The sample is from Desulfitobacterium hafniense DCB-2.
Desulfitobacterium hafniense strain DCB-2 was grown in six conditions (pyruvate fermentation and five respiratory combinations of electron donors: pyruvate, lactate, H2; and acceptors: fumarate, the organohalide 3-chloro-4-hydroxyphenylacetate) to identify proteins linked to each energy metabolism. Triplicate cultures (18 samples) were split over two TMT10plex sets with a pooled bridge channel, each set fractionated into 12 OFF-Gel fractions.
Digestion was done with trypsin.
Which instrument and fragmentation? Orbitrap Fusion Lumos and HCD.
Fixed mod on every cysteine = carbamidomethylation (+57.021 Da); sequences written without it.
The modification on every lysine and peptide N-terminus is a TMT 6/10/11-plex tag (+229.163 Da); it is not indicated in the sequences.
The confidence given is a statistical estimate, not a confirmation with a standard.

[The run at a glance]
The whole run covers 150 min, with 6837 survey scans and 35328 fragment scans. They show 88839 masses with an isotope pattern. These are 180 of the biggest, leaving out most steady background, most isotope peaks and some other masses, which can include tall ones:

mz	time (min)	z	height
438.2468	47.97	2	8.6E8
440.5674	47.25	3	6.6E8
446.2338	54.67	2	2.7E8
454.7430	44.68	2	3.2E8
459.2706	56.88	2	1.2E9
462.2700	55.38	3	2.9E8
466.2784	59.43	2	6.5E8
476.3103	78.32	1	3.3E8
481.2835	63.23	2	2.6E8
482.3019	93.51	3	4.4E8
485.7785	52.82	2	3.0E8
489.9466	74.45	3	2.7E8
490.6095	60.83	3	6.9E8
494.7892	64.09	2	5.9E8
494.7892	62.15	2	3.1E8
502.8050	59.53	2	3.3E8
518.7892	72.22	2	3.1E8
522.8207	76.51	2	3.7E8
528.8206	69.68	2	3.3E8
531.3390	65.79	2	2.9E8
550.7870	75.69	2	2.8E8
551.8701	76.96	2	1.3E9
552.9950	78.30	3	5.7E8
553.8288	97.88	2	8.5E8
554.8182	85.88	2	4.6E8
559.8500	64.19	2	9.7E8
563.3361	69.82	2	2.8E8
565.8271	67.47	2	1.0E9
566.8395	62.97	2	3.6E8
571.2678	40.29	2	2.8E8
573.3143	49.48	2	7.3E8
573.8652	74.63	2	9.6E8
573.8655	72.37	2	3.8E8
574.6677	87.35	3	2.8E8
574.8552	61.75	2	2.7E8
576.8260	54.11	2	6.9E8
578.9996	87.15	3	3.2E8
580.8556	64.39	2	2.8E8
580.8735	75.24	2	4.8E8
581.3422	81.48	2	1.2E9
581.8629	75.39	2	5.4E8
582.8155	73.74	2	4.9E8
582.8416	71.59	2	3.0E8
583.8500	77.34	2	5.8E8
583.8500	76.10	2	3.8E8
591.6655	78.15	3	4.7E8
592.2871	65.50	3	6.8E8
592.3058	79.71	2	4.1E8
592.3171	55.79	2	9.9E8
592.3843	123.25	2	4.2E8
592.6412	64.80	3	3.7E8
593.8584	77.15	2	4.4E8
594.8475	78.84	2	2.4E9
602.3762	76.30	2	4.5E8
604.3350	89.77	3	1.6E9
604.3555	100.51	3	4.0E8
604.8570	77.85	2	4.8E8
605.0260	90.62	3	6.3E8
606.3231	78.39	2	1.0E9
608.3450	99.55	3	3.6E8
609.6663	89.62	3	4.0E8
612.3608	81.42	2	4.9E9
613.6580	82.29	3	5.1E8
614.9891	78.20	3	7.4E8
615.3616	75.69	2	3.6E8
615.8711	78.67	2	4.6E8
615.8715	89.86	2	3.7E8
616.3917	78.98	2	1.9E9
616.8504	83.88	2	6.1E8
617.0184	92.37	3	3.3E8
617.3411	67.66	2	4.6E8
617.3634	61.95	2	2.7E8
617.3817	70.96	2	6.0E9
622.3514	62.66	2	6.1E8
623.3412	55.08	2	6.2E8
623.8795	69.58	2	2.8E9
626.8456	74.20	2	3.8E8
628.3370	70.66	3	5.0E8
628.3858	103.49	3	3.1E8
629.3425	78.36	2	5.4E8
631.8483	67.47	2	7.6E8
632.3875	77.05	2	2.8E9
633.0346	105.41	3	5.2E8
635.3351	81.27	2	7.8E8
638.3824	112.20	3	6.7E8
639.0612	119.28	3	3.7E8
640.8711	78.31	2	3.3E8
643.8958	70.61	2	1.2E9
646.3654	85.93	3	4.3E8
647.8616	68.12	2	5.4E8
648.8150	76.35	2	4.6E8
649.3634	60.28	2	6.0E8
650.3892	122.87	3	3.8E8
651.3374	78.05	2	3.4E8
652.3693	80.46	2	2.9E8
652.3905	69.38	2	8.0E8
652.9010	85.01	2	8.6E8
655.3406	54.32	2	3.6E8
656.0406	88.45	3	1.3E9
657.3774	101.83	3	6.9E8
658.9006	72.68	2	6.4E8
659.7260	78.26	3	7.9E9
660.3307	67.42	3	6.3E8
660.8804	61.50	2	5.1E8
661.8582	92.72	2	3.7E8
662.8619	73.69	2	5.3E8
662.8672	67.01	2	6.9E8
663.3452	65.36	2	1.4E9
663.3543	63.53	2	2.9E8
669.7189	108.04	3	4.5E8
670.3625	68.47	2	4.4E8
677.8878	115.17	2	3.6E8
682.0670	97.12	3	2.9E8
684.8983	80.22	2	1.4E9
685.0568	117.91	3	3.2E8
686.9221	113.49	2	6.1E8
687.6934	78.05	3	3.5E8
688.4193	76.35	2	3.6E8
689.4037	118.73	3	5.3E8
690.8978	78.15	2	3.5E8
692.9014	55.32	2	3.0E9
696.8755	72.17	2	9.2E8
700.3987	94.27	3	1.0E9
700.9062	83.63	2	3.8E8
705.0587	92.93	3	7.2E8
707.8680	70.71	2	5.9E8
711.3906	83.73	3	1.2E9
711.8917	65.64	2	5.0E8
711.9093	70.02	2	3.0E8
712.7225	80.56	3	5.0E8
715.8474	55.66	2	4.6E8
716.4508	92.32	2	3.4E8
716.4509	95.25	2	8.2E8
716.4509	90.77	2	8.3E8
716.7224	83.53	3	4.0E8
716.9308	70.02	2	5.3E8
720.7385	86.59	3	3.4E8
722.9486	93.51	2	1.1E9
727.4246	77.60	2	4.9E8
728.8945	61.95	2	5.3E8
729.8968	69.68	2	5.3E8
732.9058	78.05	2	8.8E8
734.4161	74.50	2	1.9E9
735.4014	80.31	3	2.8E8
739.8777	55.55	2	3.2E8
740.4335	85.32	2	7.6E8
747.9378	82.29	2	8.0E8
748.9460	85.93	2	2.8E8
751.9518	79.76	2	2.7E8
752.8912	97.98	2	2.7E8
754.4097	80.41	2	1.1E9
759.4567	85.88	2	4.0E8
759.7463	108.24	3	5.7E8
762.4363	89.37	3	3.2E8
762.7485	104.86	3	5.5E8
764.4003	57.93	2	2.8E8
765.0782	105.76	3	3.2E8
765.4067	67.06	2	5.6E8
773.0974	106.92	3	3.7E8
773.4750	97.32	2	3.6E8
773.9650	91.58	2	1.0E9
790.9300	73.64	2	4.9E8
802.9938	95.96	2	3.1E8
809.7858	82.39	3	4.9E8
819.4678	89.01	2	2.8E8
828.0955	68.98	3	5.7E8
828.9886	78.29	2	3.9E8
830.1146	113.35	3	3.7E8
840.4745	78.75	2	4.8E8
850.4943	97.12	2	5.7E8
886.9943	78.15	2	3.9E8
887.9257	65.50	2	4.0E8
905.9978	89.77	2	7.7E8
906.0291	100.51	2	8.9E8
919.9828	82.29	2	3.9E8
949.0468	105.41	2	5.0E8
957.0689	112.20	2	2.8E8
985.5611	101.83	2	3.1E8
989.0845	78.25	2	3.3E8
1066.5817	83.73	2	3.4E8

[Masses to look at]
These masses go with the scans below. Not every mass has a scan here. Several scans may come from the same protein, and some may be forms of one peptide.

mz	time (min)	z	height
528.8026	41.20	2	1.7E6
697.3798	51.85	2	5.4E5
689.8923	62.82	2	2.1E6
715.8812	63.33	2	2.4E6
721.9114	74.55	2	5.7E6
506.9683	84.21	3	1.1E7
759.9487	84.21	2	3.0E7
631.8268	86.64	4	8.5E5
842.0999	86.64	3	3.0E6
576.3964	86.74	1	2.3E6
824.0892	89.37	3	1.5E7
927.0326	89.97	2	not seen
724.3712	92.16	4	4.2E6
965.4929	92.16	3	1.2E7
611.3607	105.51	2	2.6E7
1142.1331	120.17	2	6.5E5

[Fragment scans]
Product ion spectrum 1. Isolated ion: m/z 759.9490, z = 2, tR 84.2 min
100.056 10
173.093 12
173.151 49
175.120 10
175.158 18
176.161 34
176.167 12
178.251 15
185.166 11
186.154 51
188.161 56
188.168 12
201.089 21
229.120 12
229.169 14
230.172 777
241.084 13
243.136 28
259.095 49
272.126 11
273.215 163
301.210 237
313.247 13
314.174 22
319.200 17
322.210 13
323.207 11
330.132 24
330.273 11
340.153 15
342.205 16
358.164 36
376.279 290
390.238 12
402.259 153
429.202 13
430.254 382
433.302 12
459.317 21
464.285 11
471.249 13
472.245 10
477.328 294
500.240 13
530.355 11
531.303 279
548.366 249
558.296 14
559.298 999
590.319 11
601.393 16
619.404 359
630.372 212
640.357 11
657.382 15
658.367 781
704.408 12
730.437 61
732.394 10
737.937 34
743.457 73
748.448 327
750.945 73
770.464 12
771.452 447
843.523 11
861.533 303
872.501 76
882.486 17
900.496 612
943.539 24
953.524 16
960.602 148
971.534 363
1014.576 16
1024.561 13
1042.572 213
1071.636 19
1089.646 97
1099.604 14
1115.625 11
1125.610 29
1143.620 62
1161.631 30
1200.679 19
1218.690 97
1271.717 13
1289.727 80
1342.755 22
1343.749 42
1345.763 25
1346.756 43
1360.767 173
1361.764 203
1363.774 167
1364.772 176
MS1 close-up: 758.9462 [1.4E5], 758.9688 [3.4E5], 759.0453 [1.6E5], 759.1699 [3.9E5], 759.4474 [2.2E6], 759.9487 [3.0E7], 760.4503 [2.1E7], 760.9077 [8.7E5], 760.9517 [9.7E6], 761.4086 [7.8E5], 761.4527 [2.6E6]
Identified fragments: y(1) +K = 376.279, y(2) +T = 477.328, y(3) +A = 548.366, y(4) +A = 619.404, y(5) +E = 748.448, y(6) +I = 861.533, y(7) +V = 960.602, y(8) +E = 1089.646, y(9) +E = 1218.690, b(1) +A = 301.210, b(2) +E = 430.254, b(3) +E = 559.298, b(4) +V = 658.367, b(5) +I = 771.452, b(6) +E = 900.496, b(7) +A = 971.534, b(8) +A = 1042.572, b(9) +T = 1143.620, y(2)-H2O = 459.317, y(3)-H2O = 530.355, y(4)-H2O = 601.393, y(5)-H2O = 730.437, y(6)-H2O = 843.523, y(8)-H2O = 1071.636, y(9)-H2O = 1200.679, b(4)-H2O = 640.357, b(6)-H2O = 882.486, b(7)-H2O = 953.524, b(8)-H2O = 1024.561, b(9)-H2O = 1125.610, a(1) = 273.215, a(2) = 402.259, a(3) = 531.303, a(4) = 630.372, a(5) = 743.457, a(6) = 872.501, a(7) = 943.539, a(8) = 1014.576, a(9) = 1115.625, prec-H2O++ = 750.945, internal-AT = 173.093, internal-EA = 201.089, internal-EV = 229.120, internal-EE-H2O = 241.084, internal-IE = 243.136, internal-EE = 259.095, internal-EAA = 272.126, internal-IEA = 314.174, internal-EEV-H2O = 340.153, internal-EVI = 342.205, internal-EEV = 358.164, internal-EEVI = 471.249, whole tag = 230.172
Peptide matches: {"AEEVIEAATK": "very strong"}
Source protein: Nitrogen regulatory protein P-II (Dhaf_1144, B8G0Y8)

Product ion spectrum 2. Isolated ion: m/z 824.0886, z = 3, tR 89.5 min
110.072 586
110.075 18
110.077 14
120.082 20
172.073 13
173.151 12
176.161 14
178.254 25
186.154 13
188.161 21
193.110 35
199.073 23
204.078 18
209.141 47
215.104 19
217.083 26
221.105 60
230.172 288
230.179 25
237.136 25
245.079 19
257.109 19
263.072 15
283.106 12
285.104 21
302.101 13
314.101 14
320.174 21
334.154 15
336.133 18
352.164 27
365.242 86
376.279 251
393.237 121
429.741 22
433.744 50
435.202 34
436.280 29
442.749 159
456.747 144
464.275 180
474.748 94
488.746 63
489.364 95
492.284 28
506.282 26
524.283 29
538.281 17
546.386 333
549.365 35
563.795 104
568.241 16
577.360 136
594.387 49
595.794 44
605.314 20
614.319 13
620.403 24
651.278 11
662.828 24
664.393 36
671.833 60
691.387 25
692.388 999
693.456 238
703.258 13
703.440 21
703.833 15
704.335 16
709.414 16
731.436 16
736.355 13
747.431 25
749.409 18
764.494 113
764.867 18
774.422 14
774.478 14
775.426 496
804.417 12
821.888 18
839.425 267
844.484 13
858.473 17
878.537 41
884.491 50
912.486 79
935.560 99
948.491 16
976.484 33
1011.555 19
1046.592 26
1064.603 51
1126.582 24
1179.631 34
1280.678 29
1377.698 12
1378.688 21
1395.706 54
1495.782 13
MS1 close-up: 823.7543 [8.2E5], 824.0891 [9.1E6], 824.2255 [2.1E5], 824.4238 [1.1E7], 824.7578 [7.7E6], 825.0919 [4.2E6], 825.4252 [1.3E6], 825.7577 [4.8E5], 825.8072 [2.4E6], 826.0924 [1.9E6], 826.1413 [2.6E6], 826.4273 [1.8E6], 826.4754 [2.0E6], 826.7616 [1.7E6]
Identified fragments: y(1) +K = 376.279, y(2) +L = 489.364, y(3) +G = 546.386, y(4) +F = 693.456, y(5) +A = 764.494, y(6) +N = 878.537, y(7) +G = 935.560, y(8) +E = 1064.603, y(9) +D = 1179.631, y(10) +T = 1280.678, y(11) +D = 1395.706, b(1) +Y = 393.237, b(2) +A = 464.275, b(3) +L = 577.360, b(4) +D = 692.388, b(5) +M[Oxidation] = 839.425, b(6) +H = 976.484, b(6)++ = 488.746, b(7)++ +V = 538.281, b(8)++ +D = 595.794, b(10)++ +TD = 703.833, y(8)-H2O = 1046.592, y(11)-H2O = 1377.698, y(11)-NH3 = 1378.688, b(5)-CH4SO = 775.426, b(6)-CH4SO = 912.486, b(7)-CH4SO = 1011.555, b(8)-CH4SO = 1126.582, a(1) = 365.242, a(2) = 436.280, a(3) = 549.365, a(4) = 664.393, a(6) = 948.491, internal-GN = 172.073, internal-DT-H2O = 199.073, internal-HV-CO = 209.141, internal-VD = 215.104, internal-DT = 217.083, internal-HV = 237.136, internal-DE = 245.079, internal-M[Oxidation]H-CO = 257.109, internal-DM[Oxidation] = 263.072, internal-M[Oxidation]H = 285.104, internal-DEG = 302.101, internal-HVD = 352.164, imm H = 110.072, imm F = 120.082, whole tag = 230.172, b(10)++ M+1 = 704.335
Peptide matches: {"YALDM[Oxidation]HVDTDEGNAFGLK": "very strong"}
Source protein: Phosphate propanoyltransferase (Dhaf_4034, B8FT28)

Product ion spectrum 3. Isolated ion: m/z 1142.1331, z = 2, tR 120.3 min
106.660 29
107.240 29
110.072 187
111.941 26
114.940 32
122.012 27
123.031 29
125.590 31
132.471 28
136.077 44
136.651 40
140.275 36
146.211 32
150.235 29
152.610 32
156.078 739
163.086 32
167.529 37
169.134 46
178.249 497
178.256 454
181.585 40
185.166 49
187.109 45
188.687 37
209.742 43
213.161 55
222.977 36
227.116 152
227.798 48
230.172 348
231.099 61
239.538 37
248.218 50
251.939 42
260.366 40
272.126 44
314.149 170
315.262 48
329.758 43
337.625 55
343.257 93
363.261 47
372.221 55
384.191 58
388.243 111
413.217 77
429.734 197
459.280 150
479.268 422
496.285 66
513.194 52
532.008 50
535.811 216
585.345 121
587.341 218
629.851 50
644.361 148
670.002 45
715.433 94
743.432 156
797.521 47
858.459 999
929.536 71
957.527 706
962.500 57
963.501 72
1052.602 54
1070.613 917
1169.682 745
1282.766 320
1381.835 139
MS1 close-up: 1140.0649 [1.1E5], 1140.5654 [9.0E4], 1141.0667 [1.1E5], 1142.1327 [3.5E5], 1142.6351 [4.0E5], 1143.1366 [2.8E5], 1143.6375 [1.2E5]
Identified fragments: y(1) +H = 156.078, y(2) +A = 227.116, y(3) +S = 314.149, y(4) +V = 413.217, b(2) +GT = 388.243, b(3) +A = 459.280, b(4) +Q = 587.341, b(5) +G = 644.361, b(6) +V = 743.432, b(7) +D = 858.459, b(8) +V = 957.527, b(9) +L = 1070.613, b(10) +V = 1169.682, b(11) +I = 1282.766, b(12) +V = 1381.835, b(9)-H2O = 1052.602, a(6) = 715.433, a(8) = 929.536, internal-VL-CO = 185.166, internal-VS = 187.109, internal-VL = 213.161, internal-TE = 231.099, internal-GVD = 272.126, imm H = 110.072, whole tag = 230.172
Peptide matches: {"GTAQGVDVLVIVTEASTVSAH": "very strong"}
Source protein: Cobyrinic acid ac-diamide synthase (Dhaf_2799, B8FXA4)

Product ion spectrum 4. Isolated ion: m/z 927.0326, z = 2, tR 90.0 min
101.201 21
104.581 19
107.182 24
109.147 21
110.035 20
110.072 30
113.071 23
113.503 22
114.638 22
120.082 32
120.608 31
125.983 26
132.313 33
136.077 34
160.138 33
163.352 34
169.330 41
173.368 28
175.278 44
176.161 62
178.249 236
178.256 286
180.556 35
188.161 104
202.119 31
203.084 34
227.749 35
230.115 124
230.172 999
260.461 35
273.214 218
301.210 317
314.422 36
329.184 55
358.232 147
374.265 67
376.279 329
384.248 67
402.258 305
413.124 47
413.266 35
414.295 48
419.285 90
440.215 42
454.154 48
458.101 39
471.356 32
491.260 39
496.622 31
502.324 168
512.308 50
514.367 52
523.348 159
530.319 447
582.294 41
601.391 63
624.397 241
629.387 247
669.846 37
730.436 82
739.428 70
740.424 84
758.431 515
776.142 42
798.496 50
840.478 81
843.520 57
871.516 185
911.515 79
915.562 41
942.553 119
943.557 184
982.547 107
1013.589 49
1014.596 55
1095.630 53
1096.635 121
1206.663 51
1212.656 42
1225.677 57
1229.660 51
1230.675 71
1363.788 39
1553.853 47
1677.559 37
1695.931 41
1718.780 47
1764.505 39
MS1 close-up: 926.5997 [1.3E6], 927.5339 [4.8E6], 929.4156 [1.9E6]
Identified fragments: y(1) +K = 376.279, y(2) +F = 523.348, y(3) +T = 624.397, y(4) +D = 739.428, y(5) +T = 840.478, y(6) +A = 911.515, y(7) +A = 982.547, y(8) +L = 1095.630, b(1) +A = 301.210, b(2) +T = 402.258, b(3) +Q = 530.319, b(4) +V = 629.387, b(5) +E = 758.431, b(6) +L = 871.516, b(7) +A = 942.553, b(8) +A = 1013.589, b(10) +TD = 1229.660, y(9)-H2O = 1206.663, b(2)-H2O = 384.248, b(3)-H2O = 512.308, b(5)-H2O = 740.424, b(9)-H2O = 1096.635, a(1) = 273.214, a(2) = 374.265, a(3) = 502.324, a(4) = 601.391, a(5) = 730.436, a(6) = 843.520, internal-TQ-CO = 202.119, internal-TQ = 230.115, internal-TQV = 329.184, imm F = 120.082, whole tag = 230.172, b(8) M+1 = 1014.596
Peptide matches: {"ATQVELAATDTFK": "very strong"}
Source protein: Phosphate propanoyltransferase (Dhaf_4034, B8FT28)

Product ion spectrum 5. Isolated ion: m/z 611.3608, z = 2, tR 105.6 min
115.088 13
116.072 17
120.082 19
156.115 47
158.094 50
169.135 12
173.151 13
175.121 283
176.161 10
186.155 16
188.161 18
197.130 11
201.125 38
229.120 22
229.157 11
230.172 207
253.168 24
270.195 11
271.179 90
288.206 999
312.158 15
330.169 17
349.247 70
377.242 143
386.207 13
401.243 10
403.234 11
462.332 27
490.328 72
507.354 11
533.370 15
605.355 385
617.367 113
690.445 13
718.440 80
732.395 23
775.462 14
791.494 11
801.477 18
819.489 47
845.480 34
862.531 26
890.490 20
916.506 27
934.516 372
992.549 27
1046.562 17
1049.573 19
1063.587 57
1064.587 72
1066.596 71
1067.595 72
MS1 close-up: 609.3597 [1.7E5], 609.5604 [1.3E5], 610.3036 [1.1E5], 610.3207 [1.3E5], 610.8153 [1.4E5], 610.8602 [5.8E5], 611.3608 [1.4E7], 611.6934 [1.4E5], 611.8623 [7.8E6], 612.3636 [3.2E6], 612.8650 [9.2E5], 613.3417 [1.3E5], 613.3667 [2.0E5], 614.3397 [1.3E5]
Identified fragments: y(1) +R = 175.121, y(2) +I = 288.206, y(3) +D = 403.234, y(5) +LT = 617.367, y(6) +D = 732.395, y(7) +L = 845.480, b(1) +F = 377.242, b(2) +L = 490.328, b(3) +D = 605.355, b(4) +L = 718.440, b(5) +T = 819.489, b(6) +D = 934.516, y(1)-NH3 = 158.094, y(2)-H2O = 270.195, y(2)-NH3 = 271.179, y(3)-NH3 = 386.207, b(5)-H2O = 801.477, b(6)-H2O = 916.506, a(1) = 349.247, a(2) = 462.332, a(4) = 690.445, a(5) = 791.494, internal-LD-CO = 201.125, internal-LD = 229.120, internal-DLT-H2O = 312.158, internal-DLT = 330.169, imm F = 120.082, whole tag = 230.172
Peptide matches: {"FLDLTDIR": "very strong"}
Source protein: Nitrogen regulatory protein P-II (Dhaf_1144, B8G0Y8)

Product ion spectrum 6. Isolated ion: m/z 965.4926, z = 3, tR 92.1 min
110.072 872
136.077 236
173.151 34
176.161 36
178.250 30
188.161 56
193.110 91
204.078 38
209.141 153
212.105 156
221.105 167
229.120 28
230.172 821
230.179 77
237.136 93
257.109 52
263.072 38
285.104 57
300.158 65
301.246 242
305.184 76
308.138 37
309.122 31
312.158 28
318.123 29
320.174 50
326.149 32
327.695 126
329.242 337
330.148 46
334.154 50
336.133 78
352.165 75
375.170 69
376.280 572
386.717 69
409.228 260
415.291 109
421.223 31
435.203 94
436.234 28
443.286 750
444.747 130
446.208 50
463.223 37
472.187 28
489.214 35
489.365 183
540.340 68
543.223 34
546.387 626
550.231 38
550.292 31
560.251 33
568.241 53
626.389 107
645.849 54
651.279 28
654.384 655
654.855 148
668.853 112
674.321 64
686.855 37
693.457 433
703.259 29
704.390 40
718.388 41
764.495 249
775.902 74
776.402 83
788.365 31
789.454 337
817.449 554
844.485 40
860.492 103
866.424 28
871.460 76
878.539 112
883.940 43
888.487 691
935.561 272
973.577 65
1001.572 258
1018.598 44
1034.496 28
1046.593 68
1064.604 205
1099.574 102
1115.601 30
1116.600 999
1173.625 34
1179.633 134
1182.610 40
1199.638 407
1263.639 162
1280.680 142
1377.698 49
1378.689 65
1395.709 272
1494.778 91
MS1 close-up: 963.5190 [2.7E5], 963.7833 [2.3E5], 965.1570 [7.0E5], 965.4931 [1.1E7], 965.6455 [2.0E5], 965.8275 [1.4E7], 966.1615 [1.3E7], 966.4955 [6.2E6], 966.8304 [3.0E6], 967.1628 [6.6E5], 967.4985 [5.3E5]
Against scan 2, the neutral mass is about 424.21 Da heavier. Shared peaks include scan 2's y(4), y(5), y(6), y(7), y(8), y(9), y(10) and y(11). Moved by the same mass: scan 2's b(1) to 817.449 (b(5) here), b(2) to 888.487 (b(6) here), b(3) to 1001.572 (b(7) here), b(4) to 1116.600 (b(8) here), b(5) to 1263.639 (b(9) here).
Identified fragments: y(1) +K = 376.280, y(2) +L = 489.365, y(3) +G = 546.387, y(4) +F = 693.457, y(5) +A = 764.495, y(6) +N = 878.539, y(7) +G = 935.561, y(8) +E = 1064.604, y(9) +D = 1179.633, y(10) +T = 1280.680, y(11) +D = 1395.709, y(12) +V = 1494.778, b(1) +V = 329.242, b(2) +N = 443.286, b(3) +P = 540.340, b(4) +N = 654.384, b(5) +Y = 817.449, b(6) +A = 888.487, b(7) +L = 1001.572, b(8) +D = 1116.600, b(9) +M[Oxidation] = 1263.639, y(8)-H2O = 1046.593, y(11)-H2O = 1377.698, y(11)-NH3 = 1378.689, b(6)-NH3 = 871.460, b(8)-NH3 = 1099.574, b(9)-CH4SO = 1199.638, a(1) = 301.246, a(2) = 415.291, a(4) = 626.389, a(5) = 789.454, a(6) = 860.492, a(7) = 973.577, internal-HV-CO = 209.141, internal-NP = 212.105, internal-LD = 229.120, internal-HV = 237.136, internal-M[Oxidation]H-CO = 257.109, internal-DM[Oxidation] = 263.072, internal-M[Oxidation]H = 285.104, internal-ALD = 300.158, internal-NPN = 326.149, internal-HVD = 352.165, internal-PNY = 375.170, internal-PNYA = 446.208, internal-YALD = 463.223, internal-NPNY = 489.214, internal-PNYALD = 674.321, imm H = 110.072, imm Y = 136.077, whole tag = 230.172
Peptide matches: {"VNPNYALDM[Oxidation]HVDTDEGNAFGLK": "very strong"}
Source protein: Phosphate propanoyltransferase (Dhaf_4034, B8FT28)

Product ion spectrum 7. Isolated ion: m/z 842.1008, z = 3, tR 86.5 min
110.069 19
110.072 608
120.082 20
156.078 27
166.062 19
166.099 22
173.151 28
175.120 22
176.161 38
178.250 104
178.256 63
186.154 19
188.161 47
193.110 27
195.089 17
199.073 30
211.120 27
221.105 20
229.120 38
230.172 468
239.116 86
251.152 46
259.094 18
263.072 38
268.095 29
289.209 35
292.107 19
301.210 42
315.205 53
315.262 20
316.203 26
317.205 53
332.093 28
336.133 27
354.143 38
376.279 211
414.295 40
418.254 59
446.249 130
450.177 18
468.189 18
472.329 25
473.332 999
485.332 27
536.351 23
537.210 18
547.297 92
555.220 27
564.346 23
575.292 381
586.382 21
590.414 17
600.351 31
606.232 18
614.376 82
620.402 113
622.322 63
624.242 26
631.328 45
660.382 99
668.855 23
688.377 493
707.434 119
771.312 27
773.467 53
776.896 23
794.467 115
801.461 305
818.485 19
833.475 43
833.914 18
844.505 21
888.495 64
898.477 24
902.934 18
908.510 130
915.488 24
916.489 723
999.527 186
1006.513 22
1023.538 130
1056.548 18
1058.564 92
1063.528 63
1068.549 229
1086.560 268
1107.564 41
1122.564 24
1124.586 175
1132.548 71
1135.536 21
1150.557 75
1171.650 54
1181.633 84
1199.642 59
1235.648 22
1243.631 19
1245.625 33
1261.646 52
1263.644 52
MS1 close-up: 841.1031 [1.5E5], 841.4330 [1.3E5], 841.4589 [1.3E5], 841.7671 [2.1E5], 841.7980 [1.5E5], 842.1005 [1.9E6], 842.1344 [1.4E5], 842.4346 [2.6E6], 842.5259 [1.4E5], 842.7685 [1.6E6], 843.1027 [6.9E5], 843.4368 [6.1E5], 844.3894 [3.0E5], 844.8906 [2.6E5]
Identified fragments: y(1) +K = 376.279, y(2) +P = 473.332, y(3) +F = 620.402, y(4) +S = 707.434, y(5) +S = 794.467, y(6) +N = 908.510, y(7) +D = 1023.538, y(8) +T = 1124.586, y(9) +H = 1261.646, y(9)++ = 631.328, b(1) +S = 317.205, b(2) +E = 446.249, b(3) +E = 575.292, b(4) +L = 688.377, b(5) +L = 801.461, b(6) +D = 916.489, b(7) +M[Oxidation] = 1063.528, b(8) +S = 1150.557, b(9) +I = 1263.644, y(7)-NH3 = 1006.513, y(8)-NH3 = 1107.564, y(9)-H2O = 1243.631, y(9)-H2O++ = 622.322, b(6)-H2O = 898.477, b(7)-CH4SO = 999.527, b(8)-CH4SO = 1086.560, b(8)-H2O = 1132.548, b(9)-CH4SO = 1199.642, b(9)-H2O = 1245.625, a(1) = 289.209, a(2) = 418.254, a(3) = 547.297, a(4) = 660.382, a(5) = 773.467, a(6) = 888.495, a(8) = 1122.564, a(9) = 1235.648, internal-HT-CO = 211.120, internal-HT-H2O = 221.105, internal-LD = 229.120, internal-HT = 239.116, internal-IH = 251.152, internal-EE = 259.094, internal-DM[Oxidation] = 263.072, internal-HTD-H2O = 336.133, internal-HTD = 354.143, internal-HTDN = 468.189, imm H = 110.072, imm F = 120.082, whole tag = 230.172
Peptide matches: {"SEELLDM[Oxidation]SIHTDNSSFPK": "very strong"}
Source protein: Cobyrinic acid ac-diamide synthase (Dhaf_2799, B8FXA4)

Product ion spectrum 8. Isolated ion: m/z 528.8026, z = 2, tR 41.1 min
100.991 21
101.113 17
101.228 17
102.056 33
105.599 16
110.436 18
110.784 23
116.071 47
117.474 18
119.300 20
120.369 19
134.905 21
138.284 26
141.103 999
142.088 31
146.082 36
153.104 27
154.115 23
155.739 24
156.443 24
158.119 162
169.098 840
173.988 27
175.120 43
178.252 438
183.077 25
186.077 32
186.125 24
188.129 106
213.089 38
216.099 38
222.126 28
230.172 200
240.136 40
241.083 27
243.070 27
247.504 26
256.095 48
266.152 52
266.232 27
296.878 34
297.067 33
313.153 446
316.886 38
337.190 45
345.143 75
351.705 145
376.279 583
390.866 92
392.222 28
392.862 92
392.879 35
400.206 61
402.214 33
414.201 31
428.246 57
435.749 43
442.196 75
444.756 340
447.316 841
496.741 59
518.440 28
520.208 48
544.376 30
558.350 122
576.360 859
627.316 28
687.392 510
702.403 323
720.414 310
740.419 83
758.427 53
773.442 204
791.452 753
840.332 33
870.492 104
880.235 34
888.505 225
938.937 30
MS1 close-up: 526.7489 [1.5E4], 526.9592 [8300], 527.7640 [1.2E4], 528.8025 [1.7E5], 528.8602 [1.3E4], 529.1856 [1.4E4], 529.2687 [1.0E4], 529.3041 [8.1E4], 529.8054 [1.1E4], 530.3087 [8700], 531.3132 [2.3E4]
Identified fragments: none made
Peptide matches: no peptide assigned

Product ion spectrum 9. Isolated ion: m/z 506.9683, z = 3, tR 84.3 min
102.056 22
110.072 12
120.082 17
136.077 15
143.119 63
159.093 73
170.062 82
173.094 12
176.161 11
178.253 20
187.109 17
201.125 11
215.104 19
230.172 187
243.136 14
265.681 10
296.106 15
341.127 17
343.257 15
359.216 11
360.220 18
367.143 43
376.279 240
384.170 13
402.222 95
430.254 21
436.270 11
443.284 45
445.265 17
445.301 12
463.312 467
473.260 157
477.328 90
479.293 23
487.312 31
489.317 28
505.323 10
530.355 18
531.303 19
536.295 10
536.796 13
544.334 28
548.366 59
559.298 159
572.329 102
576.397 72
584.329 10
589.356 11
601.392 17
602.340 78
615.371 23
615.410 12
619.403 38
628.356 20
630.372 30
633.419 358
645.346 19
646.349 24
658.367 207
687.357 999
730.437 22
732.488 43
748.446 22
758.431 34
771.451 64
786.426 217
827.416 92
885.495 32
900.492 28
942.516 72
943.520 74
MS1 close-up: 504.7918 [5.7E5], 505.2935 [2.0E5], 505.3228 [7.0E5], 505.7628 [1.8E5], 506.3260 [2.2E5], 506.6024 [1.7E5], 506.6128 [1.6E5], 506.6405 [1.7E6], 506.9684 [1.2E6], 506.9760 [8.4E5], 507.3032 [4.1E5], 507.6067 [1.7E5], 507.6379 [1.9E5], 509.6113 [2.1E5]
The same neutral mass as scan 1, in a different charge state and at about the same time. Recurring here: scan 1's b(4), b(5), b(6), y(1), y(2), y(3), y(4) and y(5).
Identified fragments: y(1) +K = 376.279, y(2) +T = 477.328, y(3) +A = 548.366, y(4) +A = 619.403, y(5) +E = 748.446, b(2) +AE = 430.254, b(3) +E = 559.298, b(4) +V = 658.367, b(5) +I = 771.451, b(6) +E = 900.492, y(3)-H2O = 530.355, y(3)-H2O++ = 265.681, y(4)-H2O = 601.392, y(5)-H2O = 730.437, a(3) = 531.303, a(4) = 630.372, imm E = 102.056, whole tag = 230.172
Peptide matches: {"AEEVIEAATK": "very strong"}
Source protein: Nitrogen regulatory protein P-II (Dhaf_1144, B8G0Y8)

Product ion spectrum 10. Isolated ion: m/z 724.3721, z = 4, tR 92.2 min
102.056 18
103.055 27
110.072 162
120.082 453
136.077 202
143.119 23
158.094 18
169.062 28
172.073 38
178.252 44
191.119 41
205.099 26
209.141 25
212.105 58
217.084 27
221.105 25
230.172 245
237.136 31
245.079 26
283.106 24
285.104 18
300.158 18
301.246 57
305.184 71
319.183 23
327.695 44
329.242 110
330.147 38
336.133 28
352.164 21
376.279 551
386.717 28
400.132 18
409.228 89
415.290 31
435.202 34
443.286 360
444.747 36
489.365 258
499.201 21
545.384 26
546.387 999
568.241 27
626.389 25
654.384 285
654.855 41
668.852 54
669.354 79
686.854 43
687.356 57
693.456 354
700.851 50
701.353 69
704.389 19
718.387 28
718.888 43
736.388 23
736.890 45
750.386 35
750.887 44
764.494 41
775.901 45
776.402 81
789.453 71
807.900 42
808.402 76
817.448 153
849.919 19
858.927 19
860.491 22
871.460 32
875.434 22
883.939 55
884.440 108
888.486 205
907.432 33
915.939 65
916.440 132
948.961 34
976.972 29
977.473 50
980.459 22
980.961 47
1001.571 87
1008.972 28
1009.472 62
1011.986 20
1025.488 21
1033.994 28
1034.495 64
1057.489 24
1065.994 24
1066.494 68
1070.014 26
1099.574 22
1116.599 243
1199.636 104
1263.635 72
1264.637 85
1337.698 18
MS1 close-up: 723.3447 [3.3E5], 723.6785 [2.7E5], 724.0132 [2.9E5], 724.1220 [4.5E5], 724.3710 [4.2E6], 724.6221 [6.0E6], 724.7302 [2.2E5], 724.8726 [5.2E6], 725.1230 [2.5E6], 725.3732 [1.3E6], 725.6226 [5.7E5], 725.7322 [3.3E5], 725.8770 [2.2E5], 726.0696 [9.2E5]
Same neutral mass as scan 6, at another charge and at about the same time. Shared peaks include that scan's b(7), b(8), b(9), y(1), y(2), y(3), y(4) and y(5).
Identified fragments: y(1) +K = 376.279, y(2) +L = 489.365, y(3) +G = 546.387, y(4) +F = 693.456, y(5) +A = 764.494, b(1) +V = 329.242, b(2) +N = 443.286, b(4) +PN = 654.384, b(5) +Y = 817.448, b(6) +A = 888.486, b(7) +L = 1001.571, b(8) +D = 1116.599, b(9) +M[Oxidation] = 1263.635, b(10)++ +H = 700.851, b(11)++ +V = 750.386, b(12)++ +D = 807.900, b(14)++ +TD = 915.939, b(15)++ +E = 980.459, b(16)++ +G = 1008.972, b(17)++ +N = 1065.994, b(6)-NH3 = 871.460, b(8)-NH3 = 1099.574, b(9)-CH4SO = 1199.636, b(13)-NH3++ = 849.919, b(14)-NH3++ = 907.432, b(17)-NH3++ = 1057.489, a(1) = 301.246, a(2) = 415.290, a(4) = 626.389, a(5) = 789.453, a(6) = 860.491, internal-GN = 172.073, internal-FG = 205.099, internal-HV-CO = 209.141, internal-NP = 212.105, internal-DT = 217.084, internal-HV = 237.136, internal-DE = 245.079, internal-M[Oxidation]H = 285.104, internal-ALD = 300.158, internal-HVD = 352.164, internal-DM[Oxidation]H = 400.132, internal-DM[Oxidation]HV = 499.201, imm E = 102.056, imm H = 110.072, imm F = 120.082, imm Y = 136.077, whole tag = 230.172, b(10)++ M+1 = 701.353, b(11)++ M+1 = 750.887, b(12)++ M+1 = 808.402, b(14)++ M+1 = 916.440, b(15)++ M+1 = 980.961, b(16)++ M+1 = 1009.472, b(9) M+1 = 1264.637
Peptide matches: {"VNPNYALDM[Oxidation]HVDTDEGNAFGLK": "very strong"}
Source protein: Phosphate propanoyltransferase (Dhaf_4034, B8FT28)

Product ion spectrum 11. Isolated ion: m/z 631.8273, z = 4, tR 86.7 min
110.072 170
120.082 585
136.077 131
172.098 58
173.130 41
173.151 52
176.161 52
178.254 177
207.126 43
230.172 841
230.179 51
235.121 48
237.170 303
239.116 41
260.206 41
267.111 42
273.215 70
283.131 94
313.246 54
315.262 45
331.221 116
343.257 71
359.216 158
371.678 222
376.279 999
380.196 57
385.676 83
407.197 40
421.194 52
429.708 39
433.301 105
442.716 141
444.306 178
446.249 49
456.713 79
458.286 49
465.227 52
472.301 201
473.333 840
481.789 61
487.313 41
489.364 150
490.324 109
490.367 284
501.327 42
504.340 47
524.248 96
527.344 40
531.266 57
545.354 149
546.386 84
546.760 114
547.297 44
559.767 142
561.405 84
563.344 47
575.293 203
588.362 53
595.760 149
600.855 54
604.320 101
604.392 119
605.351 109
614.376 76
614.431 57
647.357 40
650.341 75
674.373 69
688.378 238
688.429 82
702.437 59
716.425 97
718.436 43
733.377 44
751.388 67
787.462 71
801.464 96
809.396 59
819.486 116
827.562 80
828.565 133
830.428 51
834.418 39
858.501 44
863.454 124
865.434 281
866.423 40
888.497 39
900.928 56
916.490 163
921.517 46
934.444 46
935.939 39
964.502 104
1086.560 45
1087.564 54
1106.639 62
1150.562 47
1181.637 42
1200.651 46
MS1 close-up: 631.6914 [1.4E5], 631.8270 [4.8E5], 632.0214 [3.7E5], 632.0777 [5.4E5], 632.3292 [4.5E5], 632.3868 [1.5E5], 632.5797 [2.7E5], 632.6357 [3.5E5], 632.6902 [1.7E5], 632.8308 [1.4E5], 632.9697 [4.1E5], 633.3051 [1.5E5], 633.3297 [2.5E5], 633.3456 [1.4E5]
Same neutral mass as scan 7, at another charge and at about the same time. The peaks in common include scan 7's b(2), b(3), b(4), b(5), b(6), b(8), y(1) and y(2).
Identified fragments: y(1) +K = 376.279, y(2) +P = 473.333, y(2)++ = 237.170, b(2) +SE = 446.249, b(3) +E = 575.293, b(4) +L = 688.378, b(5) +L = 801.464, b(6) +D = 916.490, b(8) +M[Oxidation]S = 1150.562, b(11)++ +IHT = 751.388, b(8)-CH4SO = 1086.560, b(14)-NH3++ = 900.928, a(3) = 547.297, a(6) = 888.497, imm H = 110.072, imm F = 120.082, whole tag = 230.172, b(8)-CH4SO M+1 = 1087.564
Peptide matches: {"SEELLDM[Oxidation]SIHTDNSSFPK": "strong"}
Source protein: Cobyrinic acid ac-diamide synthase (Dhaf_2799, B8FXA4)

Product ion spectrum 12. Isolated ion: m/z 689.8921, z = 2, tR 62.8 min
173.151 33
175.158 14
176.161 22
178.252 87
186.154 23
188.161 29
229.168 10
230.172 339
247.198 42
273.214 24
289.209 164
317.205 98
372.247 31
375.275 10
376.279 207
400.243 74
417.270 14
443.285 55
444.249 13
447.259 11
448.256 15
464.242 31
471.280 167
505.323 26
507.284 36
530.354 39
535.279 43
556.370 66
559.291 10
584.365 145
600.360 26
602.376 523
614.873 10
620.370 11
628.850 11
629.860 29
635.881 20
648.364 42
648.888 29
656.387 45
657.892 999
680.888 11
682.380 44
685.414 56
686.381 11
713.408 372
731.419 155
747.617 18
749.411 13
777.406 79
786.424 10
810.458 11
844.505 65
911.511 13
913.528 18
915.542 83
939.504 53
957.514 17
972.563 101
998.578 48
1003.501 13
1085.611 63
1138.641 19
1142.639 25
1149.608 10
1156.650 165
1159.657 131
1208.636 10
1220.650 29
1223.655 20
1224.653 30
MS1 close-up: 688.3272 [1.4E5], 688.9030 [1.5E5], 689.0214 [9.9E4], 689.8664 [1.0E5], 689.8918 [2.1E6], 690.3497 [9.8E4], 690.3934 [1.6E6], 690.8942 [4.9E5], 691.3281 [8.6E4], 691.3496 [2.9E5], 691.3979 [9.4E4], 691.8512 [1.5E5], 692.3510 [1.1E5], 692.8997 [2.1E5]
Identified fragments: y(1) +K = 376.279, y(2) +E = 505.323, y(3) +P = 602.376, y(4) +E = 731.419, y(5) +I = 844.505, y(6) +A = 915.542, b(1) +S = 317.205, b(2) +M[Oxidation] = 464.242, b(3) +A = 535.279, b(4) +I = 648.364, b(5) +E = 777.406, b(7) +PE = 1003.501, y(3)-H2O = 584.365, y(4)-H2O = 713.408, y(7)-CH4SO = 998.578, b(2)-CH4SO = 400.243, b(3)-CH4SO = 471.280, b(6)-CH4SO = 810.458, b(7)-CH4SO = 939.504, a(1) = 289.209, a(3) = 507.284, a(4) = 620.370, a(5) = 749.411, prec-CH4SO++ = 657.892, prec-H2O++ = 680.888, whole tag = 230.172
Peptide matches: {"SM[Oxidation]AIEPEK": "very strong"}
Source protein: Nitrogen regulatory protein P-II (Dhaf_1144, B8G0Y8)

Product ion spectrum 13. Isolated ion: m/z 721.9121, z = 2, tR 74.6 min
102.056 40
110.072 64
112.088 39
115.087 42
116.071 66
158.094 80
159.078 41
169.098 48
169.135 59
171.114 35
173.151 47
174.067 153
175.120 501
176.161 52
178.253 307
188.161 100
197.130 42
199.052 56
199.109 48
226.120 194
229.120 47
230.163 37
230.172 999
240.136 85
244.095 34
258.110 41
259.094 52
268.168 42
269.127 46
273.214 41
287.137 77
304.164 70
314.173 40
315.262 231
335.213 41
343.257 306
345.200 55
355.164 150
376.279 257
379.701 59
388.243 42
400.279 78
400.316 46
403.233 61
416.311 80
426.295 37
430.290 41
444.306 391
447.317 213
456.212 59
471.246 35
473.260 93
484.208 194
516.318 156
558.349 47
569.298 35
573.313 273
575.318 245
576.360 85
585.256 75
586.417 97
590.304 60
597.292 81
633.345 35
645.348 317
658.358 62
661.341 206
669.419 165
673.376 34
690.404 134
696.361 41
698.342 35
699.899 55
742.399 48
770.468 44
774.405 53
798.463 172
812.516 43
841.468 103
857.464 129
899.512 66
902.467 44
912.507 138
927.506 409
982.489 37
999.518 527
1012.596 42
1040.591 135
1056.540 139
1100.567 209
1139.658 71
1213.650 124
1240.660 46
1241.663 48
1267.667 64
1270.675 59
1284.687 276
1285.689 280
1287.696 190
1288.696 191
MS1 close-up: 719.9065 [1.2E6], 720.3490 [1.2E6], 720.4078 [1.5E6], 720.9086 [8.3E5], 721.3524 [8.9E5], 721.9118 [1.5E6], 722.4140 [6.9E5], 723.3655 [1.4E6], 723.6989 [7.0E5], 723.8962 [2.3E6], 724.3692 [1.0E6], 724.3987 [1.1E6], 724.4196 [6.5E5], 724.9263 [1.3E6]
Identified fragments: y(1) +R = 175.120, y(2) +E = 304.164, y(3) +V = 403.233, y(4) +I = 516.318, y(6) +EE = 774.405, y(7) +Q = 902.467, y(8) +P = 999.518, y(9) +T = 1100.567, b(1) +L = 343.257, b(2) +T = 444.306, b(4) +PQ = 669.419, b(5) +E = 798.463, b(6) +E = 927.506, b(7) +I = 1040.591, b(8) +V = 1139.658, y(1)-NH3 = 158.094, y(2)-NH3 = 287.137, y(8)-NH3 = 982.489, b(2)-H2O = 426.295, a(1) = 315.262, a(2) = 416.311, a(5) = 770.468, a(6) = 899.512, a(7) = 1012.596, internal-PQE = 355.164, internal-TPQE = 456.212, internal-EEIV = 471.246, internal-PQEE = 484.208, internal-PQEEI = 597.292, internal-PQEEIV = 696.361, imm E = 102.056, imm R-NH3 = 112.088, whole tag = 230.172
Peptide matches: {"LTPQEEIVER": "very strong"}
Source protein: Rqc2 homolog RqcH (rqcH, B8FSE3)

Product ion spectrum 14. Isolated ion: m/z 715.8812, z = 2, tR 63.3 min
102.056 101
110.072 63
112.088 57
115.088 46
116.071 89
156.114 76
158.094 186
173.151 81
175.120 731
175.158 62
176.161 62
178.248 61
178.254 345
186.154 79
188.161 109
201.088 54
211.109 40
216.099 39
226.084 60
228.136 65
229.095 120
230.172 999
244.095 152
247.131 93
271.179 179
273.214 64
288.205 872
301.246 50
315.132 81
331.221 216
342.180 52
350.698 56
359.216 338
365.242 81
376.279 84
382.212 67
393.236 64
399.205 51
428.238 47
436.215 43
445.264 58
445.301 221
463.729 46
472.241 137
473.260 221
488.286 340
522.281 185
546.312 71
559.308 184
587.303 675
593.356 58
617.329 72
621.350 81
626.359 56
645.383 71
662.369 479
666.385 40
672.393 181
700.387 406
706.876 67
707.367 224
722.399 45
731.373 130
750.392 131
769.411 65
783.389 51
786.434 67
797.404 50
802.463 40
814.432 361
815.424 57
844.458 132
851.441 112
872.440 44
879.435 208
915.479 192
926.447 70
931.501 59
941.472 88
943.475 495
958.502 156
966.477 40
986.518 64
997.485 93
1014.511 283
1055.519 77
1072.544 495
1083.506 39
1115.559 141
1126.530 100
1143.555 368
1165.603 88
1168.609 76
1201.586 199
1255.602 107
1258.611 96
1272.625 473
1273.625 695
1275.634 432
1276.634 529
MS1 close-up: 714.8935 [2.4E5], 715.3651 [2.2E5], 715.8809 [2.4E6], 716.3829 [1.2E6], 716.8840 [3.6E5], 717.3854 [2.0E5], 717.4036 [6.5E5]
Identified fragments: y(1) +R = 175.120, y(2) +L = 288.205, y(4) +AE = 488.286, y(5) +E = 617.329, y(6) +N = 731.373, y(7) +L = 844.458, y(8) +N = 958.502, y(9) +N = 1072.544, b(1) +E = 359.216, b(2) +N = 473.260, b(3) +N = 587.303, b(4) +L = 700.387, b(5) +N = 814.432, b(6) +E = 943.475, b(7) +A = 1014.511, b(8) +E = 1143.555, y(1)-NH3 = 158.094, y(2)-NH3 = 271.179, y(8)-NH3 = 941.472, y(9)-NH3 = 1055.519, b(5)-NH3 = 797.404, b(6)-NH3 = 926.447, b(7)-NH3 = 997.485, b(8)-NH3 = 1126.530, a(1) = 331.221, a(2) = 445.264, a(3) = 559.308, a(4) = 672.393, a(5) = 786.434, a(6) = 915.479, a(7) = 986.518, a(8) = 1115.559, prec-H2O++ = 706.876, prec-NH3++ = 707.367, internal-EA = 201.088, internal-NE-CO = 216.099, internal-NE-H2O = 226.084, internal-NL = 228.136, internal-NN = 229.095, internal-NE = 244.095, internal-NEA = 315.132, internal-NNL = 342.180, imm E = 102.056, imm R-NH3 = 112.088, whole tag = 230.172
Peptide matches: {"ENNLNEAELR": "very strong"}
Source protein: PAS modulated sigma54 specific transcriptional regulator, Fis family (Dhaf_1867, B8FQL8)

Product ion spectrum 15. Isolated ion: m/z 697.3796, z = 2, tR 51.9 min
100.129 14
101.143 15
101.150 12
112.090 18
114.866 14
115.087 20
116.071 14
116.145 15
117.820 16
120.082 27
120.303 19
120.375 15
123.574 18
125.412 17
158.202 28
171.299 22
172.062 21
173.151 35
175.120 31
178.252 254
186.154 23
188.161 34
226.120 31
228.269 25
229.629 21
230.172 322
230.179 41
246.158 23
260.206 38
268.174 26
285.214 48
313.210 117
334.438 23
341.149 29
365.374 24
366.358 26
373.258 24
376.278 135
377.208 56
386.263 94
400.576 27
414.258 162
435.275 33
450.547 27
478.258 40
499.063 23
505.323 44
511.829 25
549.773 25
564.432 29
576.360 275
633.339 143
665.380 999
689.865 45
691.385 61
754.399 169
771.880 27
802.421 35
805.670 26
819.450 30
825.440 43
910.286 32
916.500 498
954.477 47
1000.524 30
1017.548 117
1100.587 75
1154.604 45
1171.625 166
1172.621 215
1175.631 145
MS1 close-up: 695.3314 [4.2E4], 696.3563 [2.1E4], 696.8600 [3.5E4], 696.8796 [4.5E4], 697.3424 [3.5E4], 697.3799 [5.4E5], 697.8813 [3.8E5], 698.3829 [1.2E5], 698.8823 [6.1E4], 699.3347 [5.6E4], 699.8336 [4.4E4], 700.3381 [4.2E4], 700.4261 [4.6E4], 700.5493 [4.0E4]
Identified fragments: y(1) +K = 376.278, y(2) +E = 505.323, y(3) +A = 576.360, y(4) +D = 691.385, y(5) +Q = 819.450, y(6) +P = 916.500, y(7) +T = 1017.548, b(1) +M[Oxidation] = 377.208, b(2) +T = 478.258, y(5)-NH3 = 802.421, y(7)-NH3 = 1000.524, b(2)-CH4SO = 414.258, b(5)-CH4SO = 754.399, b(6)-CH4SO = 825.440, b(7)-CH4SO = 954.477, prec-CH4SO++ = 665.380, internal-PQD = 341.149, whole tag = 230.172
Peptide matches: {"M[Oxidation]TPQDAEK": "very strong"}
Source protein: Phosphate propanoyltransferase (Dhaf_4034, B8FT28)

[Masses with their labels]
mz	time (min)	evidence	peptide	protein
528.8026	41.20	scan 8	no label	-
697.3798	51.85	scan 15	M[Oxidation]TPQDAEK	Phosphate propanoyltransferase (B8FT28)
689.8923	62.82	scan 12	SM[Oxidation]AIEPEK	Nitrogen regulatory protein P-II (B8G0Y8)
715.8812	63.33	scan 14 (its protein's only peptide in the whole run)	ENNLNEAELR	PAS modulated sigma54 specific transcriptional regulator, Fis family (B8FQL8) (rests on one peptide)
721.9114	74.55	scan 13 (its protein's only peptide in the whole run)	LTPQEEIVER	rqcH (rests on one peptide)
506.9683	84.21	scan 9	AEEVIEAATK	Nitrogen regulatory protein P-II (B8G0Y8)
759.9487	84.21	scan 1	AEEVIEAATK	Nitrogen regulatory protein P-II (B8G0Y8)
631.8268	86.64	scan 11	SEELLDM[Oxidation]SIHTDNSSFPK	Cobyrinic acid ac-diamide synthase (B8FXA4)
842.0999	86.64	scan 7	SEELLDM[Oxidation]SIHTDNSSFPK	Cobyrinic acid ac-diamide synthase (B8FXA4)
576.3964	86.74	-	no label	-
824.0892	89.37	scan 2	YALDM[Oxidation]HVDTDEGNAFGLK	Phosphate propanoyltransferase (B8FT28)
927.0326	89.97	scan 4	ATQVELAATDTFK	Phosphate propanoyltransferase (B8FT28)
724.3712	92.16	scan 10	VNPNYALDM[Oxidation]HVDTDEGNAFGLK	Phosphate propanoyltransferase (B8FT28)
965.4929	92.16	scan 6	VNPNYALDM[Oxidation]HVDTDEGNAFGLK	Phosphate propanoyltransferase (B8FT28)
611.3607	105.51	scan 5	FLDLTDIR	Nitrogen regulatory protein P-II (B8G0Y8)
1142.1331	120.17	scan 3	GTAQGVDVLVIVTEASTVSAH	Cobyrinic acid ac-diamide synthase (B8FXA4)

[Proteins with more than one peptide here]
- Scans 1, 5, 9 and 12: 3 peptides of Nitrogen regulatory protein P-II (Dhaf_1144, B8G0Y8). These scans cover residues 53-60, 135-144 and 168-175 of its 221 residues.
- Scans 2, 4, 6, 10 and 15: 4 peptides of Phosphate propanoyltransferase (Dhaf_4034, B8FT28). These scans cover residues 71-83, 126-133 and 161-182 of its 192 residues.
- Scans 3, 7 and 11: 2 peptides of Cobyrinic acid ac-diamide synthase (Dhaf_2799, B8FXA4). These scans cover residues 149-169 and 218-235 of its 255 residues.